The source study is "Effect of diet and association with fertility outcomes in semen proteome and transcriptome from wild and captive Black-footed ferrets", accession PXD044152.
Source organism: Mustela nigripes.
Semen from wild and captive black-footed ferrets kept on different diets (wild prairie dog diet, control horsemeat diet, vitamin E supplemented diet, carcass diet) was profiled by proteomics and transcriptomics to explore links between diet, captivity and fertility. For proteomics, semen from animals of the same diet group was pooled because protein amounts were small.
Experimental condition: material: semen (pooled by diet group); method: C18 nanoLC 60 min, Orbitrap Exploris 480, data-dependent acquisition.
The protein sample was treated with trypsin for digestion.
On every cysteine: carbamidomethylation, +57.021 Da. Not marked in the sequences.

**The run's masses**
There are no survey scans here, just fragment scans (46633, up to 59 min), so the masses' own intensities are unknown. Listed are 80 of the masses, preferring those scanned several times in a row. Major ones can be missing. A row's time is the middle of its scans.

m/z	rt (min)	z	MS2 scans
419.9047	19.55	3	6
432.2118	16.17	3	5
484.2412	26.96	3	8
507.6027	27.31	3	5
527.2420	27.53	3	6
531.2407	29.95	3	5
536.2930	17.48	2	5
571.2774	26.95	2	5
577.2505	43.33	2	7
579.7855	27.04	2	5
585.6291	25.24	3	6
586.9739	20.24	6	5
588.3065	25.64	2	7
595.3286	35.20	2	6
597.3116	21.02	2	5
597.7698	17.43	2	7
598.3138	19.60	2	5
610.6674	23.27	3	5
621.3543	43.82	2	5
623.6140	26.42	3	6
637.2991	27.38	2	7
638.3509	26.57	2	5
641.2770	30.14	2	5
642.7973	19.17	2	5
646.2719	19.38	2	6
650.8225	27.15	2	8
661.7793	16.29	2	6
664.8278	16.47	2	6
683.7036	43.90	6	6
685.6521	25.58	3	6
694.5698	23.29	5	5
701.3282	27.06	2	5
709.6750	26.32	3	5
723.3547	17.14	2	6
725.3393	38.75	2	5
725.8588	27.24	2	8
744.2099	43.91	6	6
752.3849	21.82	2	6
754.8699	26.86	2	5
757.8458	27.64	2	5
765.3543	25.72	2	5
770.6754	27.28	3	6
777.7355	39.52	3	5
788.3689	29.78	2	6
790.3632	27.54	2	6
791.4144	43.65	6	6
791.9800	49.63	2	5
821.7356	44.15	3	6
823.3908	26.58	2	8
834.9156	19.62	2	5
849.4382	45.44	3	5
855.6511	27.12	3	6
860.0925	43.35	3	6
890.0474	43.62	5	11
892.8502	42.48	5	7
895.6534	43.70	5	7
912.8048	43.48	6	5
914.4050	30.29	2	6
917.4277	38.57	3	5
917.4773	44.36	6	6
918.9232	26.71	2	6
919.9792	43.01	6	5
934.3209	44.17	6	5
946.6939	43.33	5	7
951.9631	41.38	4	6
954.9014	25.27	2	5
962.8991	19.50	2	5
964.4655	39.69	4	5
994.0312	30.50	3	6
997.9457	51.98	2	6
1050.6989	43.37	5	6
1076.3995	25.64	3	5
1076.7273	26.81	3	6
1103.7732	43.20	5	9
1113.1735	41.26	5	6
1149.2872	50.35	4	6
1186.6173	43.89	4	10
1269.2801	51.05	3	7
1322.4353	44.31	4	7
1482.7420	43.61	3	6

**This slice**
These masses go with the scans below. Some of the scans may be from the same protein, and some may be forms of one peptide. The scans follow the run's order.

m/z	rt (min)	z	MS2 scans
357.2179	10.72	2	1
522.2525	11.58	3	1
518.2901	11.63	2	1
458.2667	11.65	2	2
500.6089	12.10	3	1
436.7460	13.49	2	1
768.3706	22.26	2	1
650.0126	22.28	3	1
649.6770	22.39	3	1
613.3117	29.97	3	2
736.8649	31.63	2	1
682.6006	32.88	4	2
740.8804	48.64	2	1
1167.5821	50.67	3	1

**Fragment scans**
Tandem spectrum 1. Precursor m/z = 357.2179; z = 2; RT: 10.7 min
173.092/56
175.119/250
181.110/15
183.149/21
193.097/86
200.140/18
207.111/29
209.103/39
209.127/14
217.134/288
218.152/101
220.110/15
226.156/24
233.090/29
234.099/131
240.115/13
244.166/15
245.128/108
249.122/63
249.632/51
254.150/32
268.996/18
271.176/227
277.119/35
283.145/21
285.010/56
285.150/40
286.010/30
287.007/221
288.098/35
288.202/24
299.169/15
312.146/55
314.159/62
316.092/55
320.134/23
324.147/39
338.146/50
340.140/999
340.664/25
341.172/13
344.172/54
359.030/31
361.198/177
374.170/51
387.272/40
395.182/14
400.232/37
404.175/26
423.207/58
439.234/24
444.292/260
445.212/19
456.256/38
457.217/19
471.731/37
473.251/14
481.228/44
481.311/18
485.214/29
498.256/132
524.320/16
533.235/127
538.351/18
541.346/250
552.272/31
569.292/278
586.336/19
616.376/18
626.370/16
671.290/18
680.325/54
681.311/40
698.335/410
Best candidate: ATPGVLR
How sure: secure
From: IQ domain-containing protein N (IQCN, A0A8U0S9D6, Mustela putorius)
Peak annotations: {"173.092": "b2", "175.119": "y1", "271.176": "y5^2", "288.202": "y2", "387.272": "y3", "444.292": "y4", "524.320": "y5-NH3", "541.346": "y5"}

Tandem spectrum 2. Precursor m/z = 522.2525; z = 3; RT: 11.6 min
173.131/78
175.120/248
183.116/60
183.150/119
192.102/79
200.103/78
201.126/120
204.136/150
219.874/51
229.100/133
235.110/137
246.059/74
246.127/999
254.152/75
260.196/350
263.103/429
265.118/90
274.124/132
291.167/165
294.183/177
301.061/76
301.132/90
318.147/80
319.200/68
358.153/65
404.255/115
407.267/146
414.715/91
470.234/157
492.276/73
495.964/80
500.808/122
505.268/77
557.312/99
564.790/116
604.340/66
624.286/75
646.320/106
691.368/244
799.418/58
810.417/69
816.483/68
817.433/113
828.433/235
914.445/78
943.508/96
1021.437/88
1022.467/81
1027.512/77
Best candidate: CLYTAQHSAELSGK
How sure: secure
From: IQ domain-containing protein N (IQCN, A0A8U0S9D6, Mustela putorius)
Peak annotations: {"173.131": "internal-LS-CO", "183.116": "internal-LS-H2O", "200.103": "internal-AQ", "201.126": "internal-LS", "204.136": "y2", "246.127": "a2", "265.118": "internal-YT", "274.124": "b2", "291.167": "y3", "404.255": "y4", "414.715": "y8^2", "470.234": "y9-NH3^2", "505.268": "y10-H2O^2", "564.790": "y11^2", "604.340": "y6", "646.320": "y12^2", "691.368": "y7", "810.417": "y8-H2O", "828.433": "y8", "1027.512": "y10"}

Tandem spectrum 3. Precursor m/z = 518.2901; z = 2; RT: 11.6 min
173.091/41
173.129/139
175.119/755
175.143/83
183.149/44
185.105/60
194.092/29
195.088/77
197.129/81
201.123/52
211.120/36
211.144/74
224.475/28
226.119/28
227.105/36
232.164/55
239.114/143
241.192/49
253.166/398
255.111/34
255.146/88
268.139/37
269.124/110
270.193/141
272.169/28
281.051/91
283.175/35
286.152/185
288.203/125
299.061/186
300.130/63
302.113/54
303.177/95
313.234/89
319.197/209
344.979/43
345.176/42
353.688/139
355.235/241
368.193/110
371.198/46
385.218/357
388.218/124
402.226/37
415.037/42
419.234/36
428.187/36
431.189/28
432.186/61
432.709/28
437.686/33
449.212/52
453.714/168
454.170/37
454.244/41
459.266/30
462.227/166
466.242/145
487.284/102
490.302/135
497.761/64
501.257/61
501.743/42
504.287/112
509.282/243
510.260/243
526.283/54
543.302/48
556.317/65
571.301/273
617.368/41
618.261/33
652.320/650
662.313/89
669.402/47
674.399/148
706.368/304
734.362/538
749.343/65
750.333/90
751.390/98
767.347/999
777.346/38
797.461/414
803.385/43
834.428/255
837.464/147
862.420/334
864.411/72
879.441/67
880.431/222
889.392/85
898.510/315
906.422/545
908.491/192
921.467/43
Best candidate: HTGALGNLPR
How sure: secure
From: IQ domain-containing protein N (IQCN, A0A8U0S9D6, Mustela putorius)
Peak annotations: {"175.119": "y1", "211.120": "a2", "239.114": "b2", "255.146": "y2-NH3", "268.139": "a3", "272.169": "y2", "509.282": "prec-H2O^2", "556.317": "y5", "669.402": "y6", "797.461": "y8", "898.510": "y9"}
Further peaks fit a co-eluting peptide: IRDWYQR (2+, m/z 518.77): b2 270.193, y2 303.177, b3 385.218, y3 466.242, b4 571.301, y4 652.320, b5 734.362, y5 767.347, b6 862.420

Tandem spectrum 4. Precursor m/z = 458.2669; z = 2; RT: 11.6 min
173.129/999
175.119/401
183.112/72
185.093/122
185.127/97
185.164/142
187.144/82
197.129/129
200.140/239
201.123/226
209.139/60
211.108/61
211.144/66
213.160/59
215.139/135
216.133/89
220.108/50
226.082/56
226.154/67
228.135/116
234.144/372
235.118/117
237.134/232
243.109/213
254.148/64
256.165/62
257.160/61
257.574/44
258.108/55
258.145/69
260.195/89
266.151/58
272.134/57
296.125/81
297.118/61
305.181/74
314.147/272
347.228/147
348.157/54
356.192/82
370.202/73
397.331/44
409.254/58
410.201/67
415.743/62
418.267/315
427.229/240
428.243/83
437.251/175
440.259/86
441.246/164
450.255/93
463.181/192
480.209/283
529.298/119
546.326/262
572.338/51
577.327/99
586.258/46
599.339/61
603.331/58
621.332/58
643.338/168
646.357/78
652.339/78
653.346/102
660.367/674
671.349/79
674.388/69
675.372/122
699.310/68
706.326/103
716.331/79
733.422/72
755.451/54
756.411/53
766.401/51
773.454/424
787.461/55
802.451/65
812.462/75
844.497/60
Best candidate: AALNQALSK
How sure: secure
From: IQ domain-containing protein N (IQCN, A0A8U0S9D6, Mustela putorius)
Peak annotations: {"201.123": "y4-NH3^2", "216.133": "y2-H2O", "234.144": "y2", "256.165": "b3", "314.147": "internal-NQA", "347.228": "y3", "356.192": "internal-LNQ", "418.267": "y4", "427.229": "internal-ALNQ", "529.298": "y5-NH3", "546.326": "y5", "643.338": "y6-NH3", "660.367": "y6", "773.454": "y7", "844.497": "y8"}

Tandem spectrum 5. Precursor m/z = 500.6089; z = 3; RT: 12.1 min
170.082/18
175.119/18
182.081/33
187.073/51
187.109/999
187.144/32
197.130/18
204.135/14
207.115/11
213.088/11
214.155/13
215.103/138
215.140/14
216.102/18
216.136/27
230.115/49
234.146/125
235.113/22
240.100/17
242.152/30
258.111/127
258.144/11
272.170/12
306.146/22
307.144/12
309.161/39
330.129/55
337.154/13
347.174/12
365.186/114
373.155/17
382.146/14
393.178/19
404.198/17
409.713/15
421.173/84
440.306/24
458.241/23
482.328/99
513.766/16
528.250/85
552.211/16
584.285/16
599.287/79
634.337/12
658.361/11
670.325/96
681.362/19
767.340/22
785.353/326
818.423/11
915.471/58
Best candidate: LTQIQPHSYVQGK as its M+1 isotope
How sure: secure
From: IQ domain-containing protein N (IQCN, A0A8U0S9D6, Mustela putorius)
Peak annotations: {"187.109": "y2-NH3", "187.144": "a2", "197.130": "b2-H2O", "204.135": "y2", "215.140": "b2", "216.136": "y4^2", "409.713": "y7^2", "458.241": "y8^2", "584.285": "internal-PHSYV", "634.337": "y11-NH3^2", "681.362": "y6", "818.423": "y7", "915.471": "y8"}

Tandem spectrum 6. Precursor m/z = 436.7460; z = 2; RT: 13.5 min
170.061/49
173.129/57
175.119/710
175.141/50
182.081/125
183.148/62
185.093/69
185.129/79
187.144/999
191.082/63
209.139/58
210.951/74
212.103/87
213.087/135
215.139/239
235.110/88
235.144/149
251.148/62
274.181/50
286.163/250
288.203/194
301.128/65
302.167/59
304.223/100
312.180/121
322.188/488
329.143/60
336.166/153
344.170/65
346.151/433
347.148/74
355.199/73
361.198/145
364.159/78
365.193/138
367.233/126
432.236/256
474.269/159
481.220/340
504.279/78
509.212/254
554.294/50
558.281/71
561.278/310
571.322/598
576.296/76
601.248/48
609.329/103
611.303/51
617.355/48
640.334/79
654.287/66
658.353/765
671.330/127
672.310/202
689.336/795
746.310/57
Best candidate: TLSPGELR
How sure: secure
From: IQ domain-containing protein N (IQCN, A0A8U0S9D6, Mustela putorius)
Peak annotations: {"175.119": "y1", "185.093": "internal-SP", "187.144": "a2", "215.139": "b2", "286.163": "y5^2", "288.203": "y2", "355.199": "internal-LSPG", "474.269": "y4", "554.294": "y5-NH3", "571.322": "y5", "658.353": "y6"}

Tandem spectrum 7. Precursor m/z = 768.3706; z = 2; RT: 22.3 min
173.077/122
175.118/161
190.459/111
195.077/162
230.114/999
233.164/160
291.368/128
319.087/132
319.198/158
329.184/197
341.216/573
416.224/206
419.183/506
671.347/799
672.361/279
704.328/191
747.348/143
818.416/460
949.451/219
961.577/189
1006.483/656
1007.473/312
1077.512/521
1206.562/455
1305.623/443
Best candidate: TQVEAGMFPASPGSR as its M+1 isotope
How sure: secure
From: IQ domain-containing protein N (IQCN, A0A8U0S9D6, Mustela putorius)
Peak annotations: {"175.118": "y1", "230.114": "b2", "329.184": "b3", "416.224": "y4", "671.347": "y7", "818.416": "y8", "949.451": "y9", "1006.483": "y10", "1077.512": "y11", "1206.562": "y12", "1305.623": "y13"}

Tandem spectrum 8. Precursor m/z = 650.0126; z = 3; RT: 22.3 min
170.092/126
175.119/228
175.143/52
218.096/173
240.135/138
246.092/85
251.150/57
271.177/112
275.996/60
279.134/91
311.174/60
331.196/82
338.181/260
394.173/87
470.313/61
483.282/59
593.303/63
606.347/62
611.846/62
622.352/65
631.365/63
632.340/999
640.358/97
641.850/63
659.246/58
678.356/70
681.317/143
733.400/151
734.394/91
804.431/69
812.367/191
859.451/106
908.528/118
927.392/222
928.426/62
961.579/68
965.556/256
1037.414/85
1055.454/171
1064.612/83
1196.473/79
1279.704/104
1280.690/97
Best candidate: GNPAAAWGSAVGPVRPQPSK as its M+1 isotope
How sure: probable
From: IQ domain-containing protein N (IQCN, A0A8U0S9D6, Mustela putorius)
Peak annotations: {"240.135": "internal-PAA", "331.196": "y3", "394.173": "b5-NH3", "483.282": "y9^2", "611.846": "y12^2", "640.358": "y13^2", "733.400": "y14^2", "804.431": "y16^2", "812.367": "b9", "908.528": "y8", "965.556": "y9", "1064.612": "y10", "1279.704": "y13"}

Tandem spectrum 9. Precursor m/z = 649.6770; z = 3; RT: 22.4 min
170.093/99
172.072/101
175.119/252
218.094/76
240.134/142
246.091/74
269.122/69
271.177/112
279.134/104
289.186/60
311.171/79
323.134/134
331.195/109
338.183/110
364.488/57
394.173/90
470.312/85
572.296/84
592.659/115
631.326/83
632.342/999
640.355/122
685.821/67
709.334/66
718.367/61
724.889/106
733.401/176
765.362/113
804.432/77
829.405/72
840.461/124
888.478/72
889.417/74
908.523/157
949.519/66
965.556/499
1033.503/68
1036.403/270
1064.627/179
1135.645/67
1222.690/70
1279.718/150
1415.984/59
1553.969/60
Best candidate: GNPAAAWGSAVGPVRPQPSK
How sure: secure
From: IQ domain-containing protein N (IQCN, A0A8U0S9D6, Mustela putorius)
Peak annotations: {"172.072": "b2", "240.134": "internal-PAA", "269.122": "b3", "311.171": "internal-PAAA", "323.134": "b4-NH3", "331.195": "y3", "394.173": "b5-NH3", "640.355": "y13^2", "724.889": "y14-NH3^2", "733.401": "y14^2", "804.432": "y16^2", "888.478": "y18^2", "908.523": "y8", "965.556": "y9", "1064.627": "y10", "1135.645": "y11", "1222.690": "y12", "1279.718": "y13"}

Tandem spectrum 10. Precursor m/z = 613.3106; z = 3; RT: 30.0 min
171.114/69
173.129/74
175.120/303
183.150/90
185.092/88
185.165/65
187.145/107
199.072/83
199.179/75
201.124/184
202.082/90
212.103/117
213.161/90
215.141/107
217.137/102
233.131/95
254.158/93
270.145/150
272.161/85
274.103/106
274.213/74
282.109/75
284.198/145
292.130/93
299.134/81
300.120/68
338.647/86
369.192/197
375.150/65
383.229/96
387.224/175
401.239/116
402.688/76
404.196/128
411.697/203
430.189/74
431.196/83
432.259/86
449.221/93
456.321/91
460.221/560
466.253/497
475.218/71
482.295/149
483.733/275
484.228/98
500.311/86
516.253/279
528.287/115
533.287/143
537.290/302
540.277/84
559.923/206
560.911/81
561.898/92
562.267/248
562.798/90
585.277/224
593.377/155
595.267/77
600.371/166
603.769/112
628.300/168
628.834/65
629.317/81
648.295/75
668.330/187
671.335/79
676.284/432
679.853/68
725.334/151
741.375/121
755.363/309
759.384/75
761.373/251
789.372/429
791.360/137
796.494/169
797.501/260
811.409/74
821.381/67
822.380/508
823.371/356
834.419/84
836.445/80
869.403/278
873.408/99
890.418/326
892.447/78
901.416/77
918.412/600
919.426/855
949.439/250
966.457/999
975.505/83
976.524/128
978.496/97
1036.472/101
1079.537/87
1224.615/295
Best candidate: TGDTTLGLLPNSMAPGHR
How sure: secure
From: IQ domain-containing protein N (IQCN, A0A8U0S9D6, Mustela putorius)
Peak annotations: {"175.120": "y1", "272.161": "internal-TLG", "274.103": "b3", "284.198": "internal-LGL", "299.134": "internal-PNS", "375.150": "b4", "449.221": "y4-NH3", "466.253": "y4", "475.218": "y9-NH3^2", "483.733": "y9^2", "537.290": "y5", "540.277": "y10^2", "628.300": "b7-H2O", "668.330": "y6", "741.375": "b8-H2O", "755.363": "y7", "759.384": "b8", "869.403": "y8", "949.439": "y9-NH3", "966.457": "y9", "1079.537": "y10"}

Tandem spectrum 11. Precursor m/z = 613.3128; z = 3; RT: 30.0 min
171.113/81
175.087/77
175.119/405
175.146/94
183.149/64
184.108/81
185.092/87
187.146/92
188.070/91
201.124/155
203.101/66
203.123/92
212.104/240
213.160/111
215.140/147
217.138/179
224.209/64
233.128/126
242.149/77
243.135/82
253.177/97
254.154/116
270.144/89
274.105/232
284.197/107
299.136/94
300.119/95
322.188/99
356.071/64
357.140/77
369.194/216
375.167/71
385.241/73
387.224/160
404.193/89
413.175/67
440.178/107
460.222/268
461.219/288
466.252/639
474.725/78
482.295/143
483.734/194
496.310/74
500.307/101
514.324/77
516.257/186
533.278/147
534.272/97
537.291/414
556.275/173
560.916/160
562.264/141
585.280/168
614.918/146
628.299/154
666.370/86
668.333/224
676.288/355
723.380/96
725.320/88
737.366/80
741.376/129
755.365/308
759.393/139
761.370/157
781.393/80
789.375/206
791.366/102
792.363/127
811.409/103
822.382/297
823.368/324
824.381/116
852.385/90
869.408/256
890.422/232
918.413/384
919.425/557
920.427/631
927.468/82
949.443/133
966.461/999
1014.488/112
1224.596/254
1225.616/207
The same precursor as scan 10 and at about the same time. The peaks in common include scan 10's y1, y4, y5, y6, y7, y8, y9 and y9^2.
Best candidate: TGDTTLGLLPNSMAPGHR
How sure: secure
From: IQ domain-containing protein N (IQCN, A0A8U0S9D6, Mustela putorius)
Peak annotations: {"175.119": "y1", "274.105": "b3", "284.197": "internal-LGL", "299.136": "internal-PNS", "357.140": "b4-H2O", "466.252": "y4", "474.725": "y9-H2O^2", "483.734": "y9^2", "537.291": "y5", "628.299": "b7-H2O", "668.333": "y6", "741.376": "b8-H2O", "755.365": "y7", "759.393": "b8", "852.385": "y8-NH3", "869.408": "y8", "949.443": "y9-NH3", "966.461": "y9"}

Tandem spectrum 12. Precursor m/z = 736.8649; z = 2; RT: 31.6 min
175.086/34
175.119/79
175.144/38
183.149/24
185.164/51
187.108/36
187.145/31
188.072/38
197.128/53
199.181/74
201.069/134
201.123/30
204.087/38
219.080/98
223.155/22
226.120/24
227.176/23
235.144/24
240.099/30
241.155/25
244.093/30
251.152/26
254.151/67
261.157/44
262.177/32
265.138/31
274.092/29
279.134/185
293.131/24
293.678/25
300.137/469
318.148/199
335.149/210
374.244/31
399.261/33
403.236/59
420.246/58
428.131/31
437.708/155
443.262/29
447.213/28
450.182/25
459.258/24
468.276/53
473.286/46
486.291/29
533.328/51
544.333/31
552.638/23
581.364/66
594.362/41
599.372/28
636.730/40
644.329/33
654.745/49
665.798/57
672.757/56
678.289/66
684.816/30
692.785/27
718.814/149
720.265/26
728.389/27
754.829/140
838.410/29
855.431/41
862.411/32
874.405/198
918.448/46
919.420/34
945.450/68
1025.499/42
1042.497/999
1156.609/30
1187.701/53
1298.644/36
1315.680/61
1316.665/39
Best candidate: MSVIPAPVEVDCR
How sure: secure
From: IQ domain-containing protein N (IQCN, A0A8U0S9D6, Mustela putorius)
Peak annotations: {"175.119": "y1", "187.108": "internal-SV", "197.128": "internal-PV", "201.069": "b2-H2O", "219.080": "b2", "300.137": "b3-H2O", "318.148": "b3", "335.149": "y2", "437.708": "y7^2", "678.289": "y5", "874.405": "y7", "945.450": "y8", "1042.497": "y9"}

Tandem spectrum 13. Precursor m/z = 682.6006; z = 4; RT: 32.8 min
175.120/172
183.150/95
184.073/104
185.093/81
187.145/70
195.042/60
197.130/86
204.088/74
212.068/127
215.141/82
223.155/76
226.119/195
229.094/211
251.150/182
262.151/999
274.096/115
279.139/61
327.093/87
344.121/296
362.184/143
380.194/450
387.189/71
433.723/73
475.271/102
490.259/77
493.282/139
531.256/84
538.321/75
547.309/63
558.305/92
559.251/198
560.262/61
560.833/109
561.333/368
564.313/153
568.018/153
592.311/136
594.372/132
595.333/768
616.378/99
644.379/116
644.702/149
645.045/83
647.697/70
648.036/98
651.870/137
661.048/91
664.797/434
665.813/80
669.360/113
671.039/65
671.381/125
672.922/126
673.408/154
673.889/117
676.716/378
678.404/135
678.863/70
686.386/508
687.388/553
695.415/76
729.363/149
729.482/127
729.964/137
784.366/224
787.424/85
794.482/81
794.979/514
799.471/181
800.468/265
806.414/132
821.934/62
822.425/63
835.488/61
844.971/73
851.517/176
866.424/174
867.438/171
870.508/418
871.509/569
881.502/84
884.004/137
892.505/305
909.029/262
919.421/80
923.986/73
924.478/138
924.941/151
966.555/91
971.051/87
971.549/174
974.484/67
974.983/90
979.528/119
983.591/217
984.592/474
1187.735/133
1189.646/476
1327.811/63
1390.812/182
Best candidate: SPNPYPQPSAGSELIPILHHSSVSGR
How sure: probable
From: IQ domain-containing protein N (IQCN, A0A8U0S9D6, Mustela putorius)
Peak annotations: {"175.120": "y1", "185.093": "b2", "433.723": "y8^2", "490.259": "y9^2", "531.256": "a5", "559.251": "b5", "592.311": "y6", "595.333": "y11^2", "651.870": "y12^2", "729.363": "y7", "784.366": "b7", "844.971": "y16^2", "866.424": "y8", "923.986": "y18^2", "1189.646": "y11"}
Further peaks fit a co-eluting peptide: ELHLAIPAEITR (2+, m/z 681.89): b3 380.194, b4 493.282, b5 564.313, y6 686.386, y7 799.471, y8 870.508, y9 983.591

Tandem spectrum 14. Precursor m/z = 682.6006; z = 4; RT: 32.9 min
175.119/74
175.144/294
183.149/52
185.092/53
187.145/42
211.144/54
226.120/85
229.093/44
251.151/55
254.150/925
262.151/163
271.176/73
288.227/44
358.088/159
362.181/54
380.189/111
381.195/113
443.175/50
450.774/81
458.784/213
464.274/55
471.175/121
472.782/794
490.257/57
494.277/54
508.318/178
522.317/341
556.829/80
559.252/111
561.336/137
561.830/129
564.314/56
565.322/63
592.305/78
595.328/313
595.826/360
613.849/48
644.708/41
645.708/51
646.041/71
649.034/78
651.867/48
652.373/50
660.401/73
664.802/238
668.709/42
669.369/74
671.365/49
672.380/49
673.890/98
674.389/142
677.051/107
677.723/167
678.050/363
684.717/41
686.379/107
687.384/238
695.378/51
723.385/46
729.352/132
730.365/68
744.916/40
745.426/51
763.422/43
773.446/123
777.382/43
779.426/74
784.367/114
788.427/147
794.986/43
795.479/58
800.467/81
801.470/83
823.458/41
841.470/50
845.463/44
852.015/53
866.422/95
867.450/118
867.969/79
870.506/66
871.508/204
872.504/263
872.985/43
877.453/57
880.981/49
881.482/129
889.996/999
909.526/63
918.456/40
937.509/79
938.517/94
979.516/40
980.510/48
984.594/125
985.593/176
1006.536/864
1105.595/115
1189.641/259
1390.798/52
The same precursor as scan 13 and at about the same time. Shared peaks include scan 13's b7, y1, y6, y8, y9^2, y11, y11^2 and y12^2.
Best candidate: SPNPYPQPSAGSELIPILHHSSVSGR
How sure: probable
From: IQ domain-containing protein N (IQCN, A0A8U0S9D6, Mustela putorius)
Peak annotations: {"175.119": "y1", "185.092": "b2", "490.257": "y9^2", "559.252": "b5", "592.305": "y6", "595.328": "y11^2", "595.826": "y11^2+i", "651.867": "y12^2", "652.373": "y12^2+i", "784.367": "b7", "866.422": "y8", "979.516": "y9", "1189.641": "y11"}

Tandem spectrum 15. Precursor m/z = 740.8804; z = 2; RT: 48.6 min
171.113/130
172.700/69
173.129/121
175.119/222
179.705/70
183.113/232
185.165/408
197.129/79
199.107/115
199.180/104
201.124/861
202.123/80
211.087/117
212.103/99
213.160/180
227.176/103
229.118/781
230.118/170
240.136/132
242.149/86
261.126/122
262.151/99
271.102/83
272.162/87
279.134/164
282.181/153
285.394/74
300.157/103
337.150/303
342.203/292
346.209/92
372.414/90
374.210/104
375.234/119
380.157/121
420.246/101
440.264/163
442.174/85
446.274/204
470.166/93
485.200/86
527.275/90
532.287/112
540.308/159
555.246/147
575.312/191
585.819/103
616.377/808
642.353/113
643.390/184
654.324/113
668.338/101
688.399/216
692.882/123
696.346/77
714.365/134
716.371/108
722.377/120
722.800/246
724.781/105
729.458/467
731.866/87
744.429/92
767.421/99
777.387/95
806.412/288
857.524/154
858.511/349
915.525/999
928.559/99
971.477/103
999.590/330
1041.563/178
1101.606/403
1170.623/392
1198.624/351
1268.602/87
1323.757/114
Best candidate: VLS(+79.97)WGELGLALSR
How sure: secure
From: IQ domain-containing protein N (IQCN, A0A8U0S9D6, Mustela putorius)
Peak annotations: {"175.119": "y1", "185.165": "a2", "213.160": "b2", "242.149": "internal-GLA", "262.151": "y2", "272.162": "internal-ALS", "282.181": "b3-H3PO4", "300.157": "internal-GEL", "375.234": "y3", "380.157": "b3", "446.274": "y4", "585.819": "y11-H3PO4^2", "616.377": "y6", "642.353": "y12-H3PO4^2", "654.324": "b6-H3PO4", "729.458": "y7", "858.511": "y8", "915.525": "y9", "1101.606": "y10", "1170.623": "y11-H3PO4", "1268.602": "y11"}

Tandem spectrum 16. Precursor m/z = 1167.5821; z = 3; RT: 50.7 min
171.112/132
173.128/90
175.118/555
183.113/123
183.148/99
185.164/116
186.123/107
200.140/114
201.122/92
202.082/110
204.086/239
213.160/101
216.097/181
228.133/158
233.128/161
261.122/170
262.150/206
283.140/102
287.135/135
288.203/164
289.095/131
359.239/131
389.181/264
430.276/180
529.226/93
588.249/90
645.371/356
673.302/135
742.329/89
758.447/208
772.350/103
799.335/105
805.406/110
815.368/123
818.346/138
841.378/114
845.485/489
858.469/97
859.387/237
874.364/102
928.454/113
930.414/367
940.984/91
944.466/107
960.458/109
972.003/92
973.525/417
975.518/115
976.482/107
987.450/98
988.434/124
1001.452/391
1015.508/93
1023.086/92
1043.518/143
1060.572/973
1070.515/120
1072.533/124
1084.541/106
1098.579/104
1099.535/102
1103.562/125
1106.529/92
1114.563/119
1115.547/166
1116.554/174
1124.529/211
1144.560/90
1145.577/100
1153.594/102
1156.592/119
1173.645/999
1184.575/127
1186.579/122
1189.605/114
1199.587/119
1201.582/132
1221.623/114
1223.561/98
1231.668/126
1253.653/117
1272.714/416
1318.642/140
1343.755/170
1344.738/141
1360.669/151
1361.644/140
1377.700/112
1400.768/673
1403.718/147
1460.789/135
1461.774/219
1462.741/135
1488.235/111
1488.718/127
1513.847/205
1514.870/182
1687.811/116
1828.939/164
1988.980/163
Best candidate: ALTEEEWAALSQALCQGELGAVLSQSLSQAALR
How sure: probable
From: IQ domain-containing protein N (IQCN, A0A8U0S9D6, Mustela putorius)
Peak annotations: {"171.112": "internal-LG", "173.128": "internal-LS-CO", "175.118": "y1", "183.113": "internal-LS-H2O", "185.164": "internal-VL-CO", "201.122": "internal-LS", "213.160": "internal-VL", "216.097": "internal-SQ", "228.133": "internal-GAV", "287.135": "internal-SQA", "288.203": "y2", "289.095": "internal-CQ", "359.239": "y3", "430.276": "y4", "645.371": "y6", "673.302": "b6", "758.447": "y7", "841.378": "b7-H2O", "845.485": "y8", "859.387": "b7", "930.414": "b8", "973.525": "y9", "1001.452": "b9", "1060.572": "y10", "1072.533": "y30^3", "1114.563": "b10", "1173.645": "y11", "1201.582": "b11", "1272.714": "y12", "1343.755": "y13", "1400.768": "y14", "1513.847": "y15"}

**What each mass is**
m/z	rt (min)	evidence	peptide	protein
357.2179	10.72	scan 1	ATPGVLR	IQCN
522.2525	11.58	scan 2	CLYTAQHSAELSGK	IQCN
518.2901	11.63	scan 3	HTGALGNLPR	IQCN
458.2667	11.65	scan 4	AALNQALSK	IQCN
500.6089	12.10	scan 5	LTQIQPHSYVQGK as its M+1 isotope	IQCN
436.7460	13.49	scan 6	TLSPGELR	IQCN
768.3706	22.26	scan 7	TQVEAGMFPASPGSR as its M+1 isotope	IQCN
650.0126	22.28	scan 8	GNPAAAWGSAVGPVRPQPSK as its M+1 isotope	IQCN
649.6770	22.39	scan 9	GNPAAAWGSAVGPVRPQPSK	IQCN
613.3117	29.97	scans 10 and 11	TGDTTLGLLPNSMAPGHR	IQCN
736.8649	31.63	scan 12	MSVIPAPVEVDCR	IQCN
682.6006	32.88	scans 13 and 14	SPNPYPQPSAGSELIPILHHSSVSGR	IQCN
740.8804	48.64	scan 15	VLS(+79.97)WGELGLALSR	IQCN
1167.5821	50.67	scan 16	ALTEEEWAALSQALCQGELGAVLSQSLSQAALR	IQCN

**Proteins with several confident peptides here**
- Scans 1, 2, 3, 4, 5, 6, 7, 8, 9, 10, 11, 12, 13, 14, 15 and 16: 13 peptides of IQ domain-containing protein N (IQCN, A0A8U0S9D6, Mustela putorius). These scans cover residues 929-942, 961-970, 977-989, 1082-1090, 1113-1133, 1151-1183, 1200-1232, 1484-1490, 1507-1524, 1529-1543 and 1677-1702 of its 4171 residues.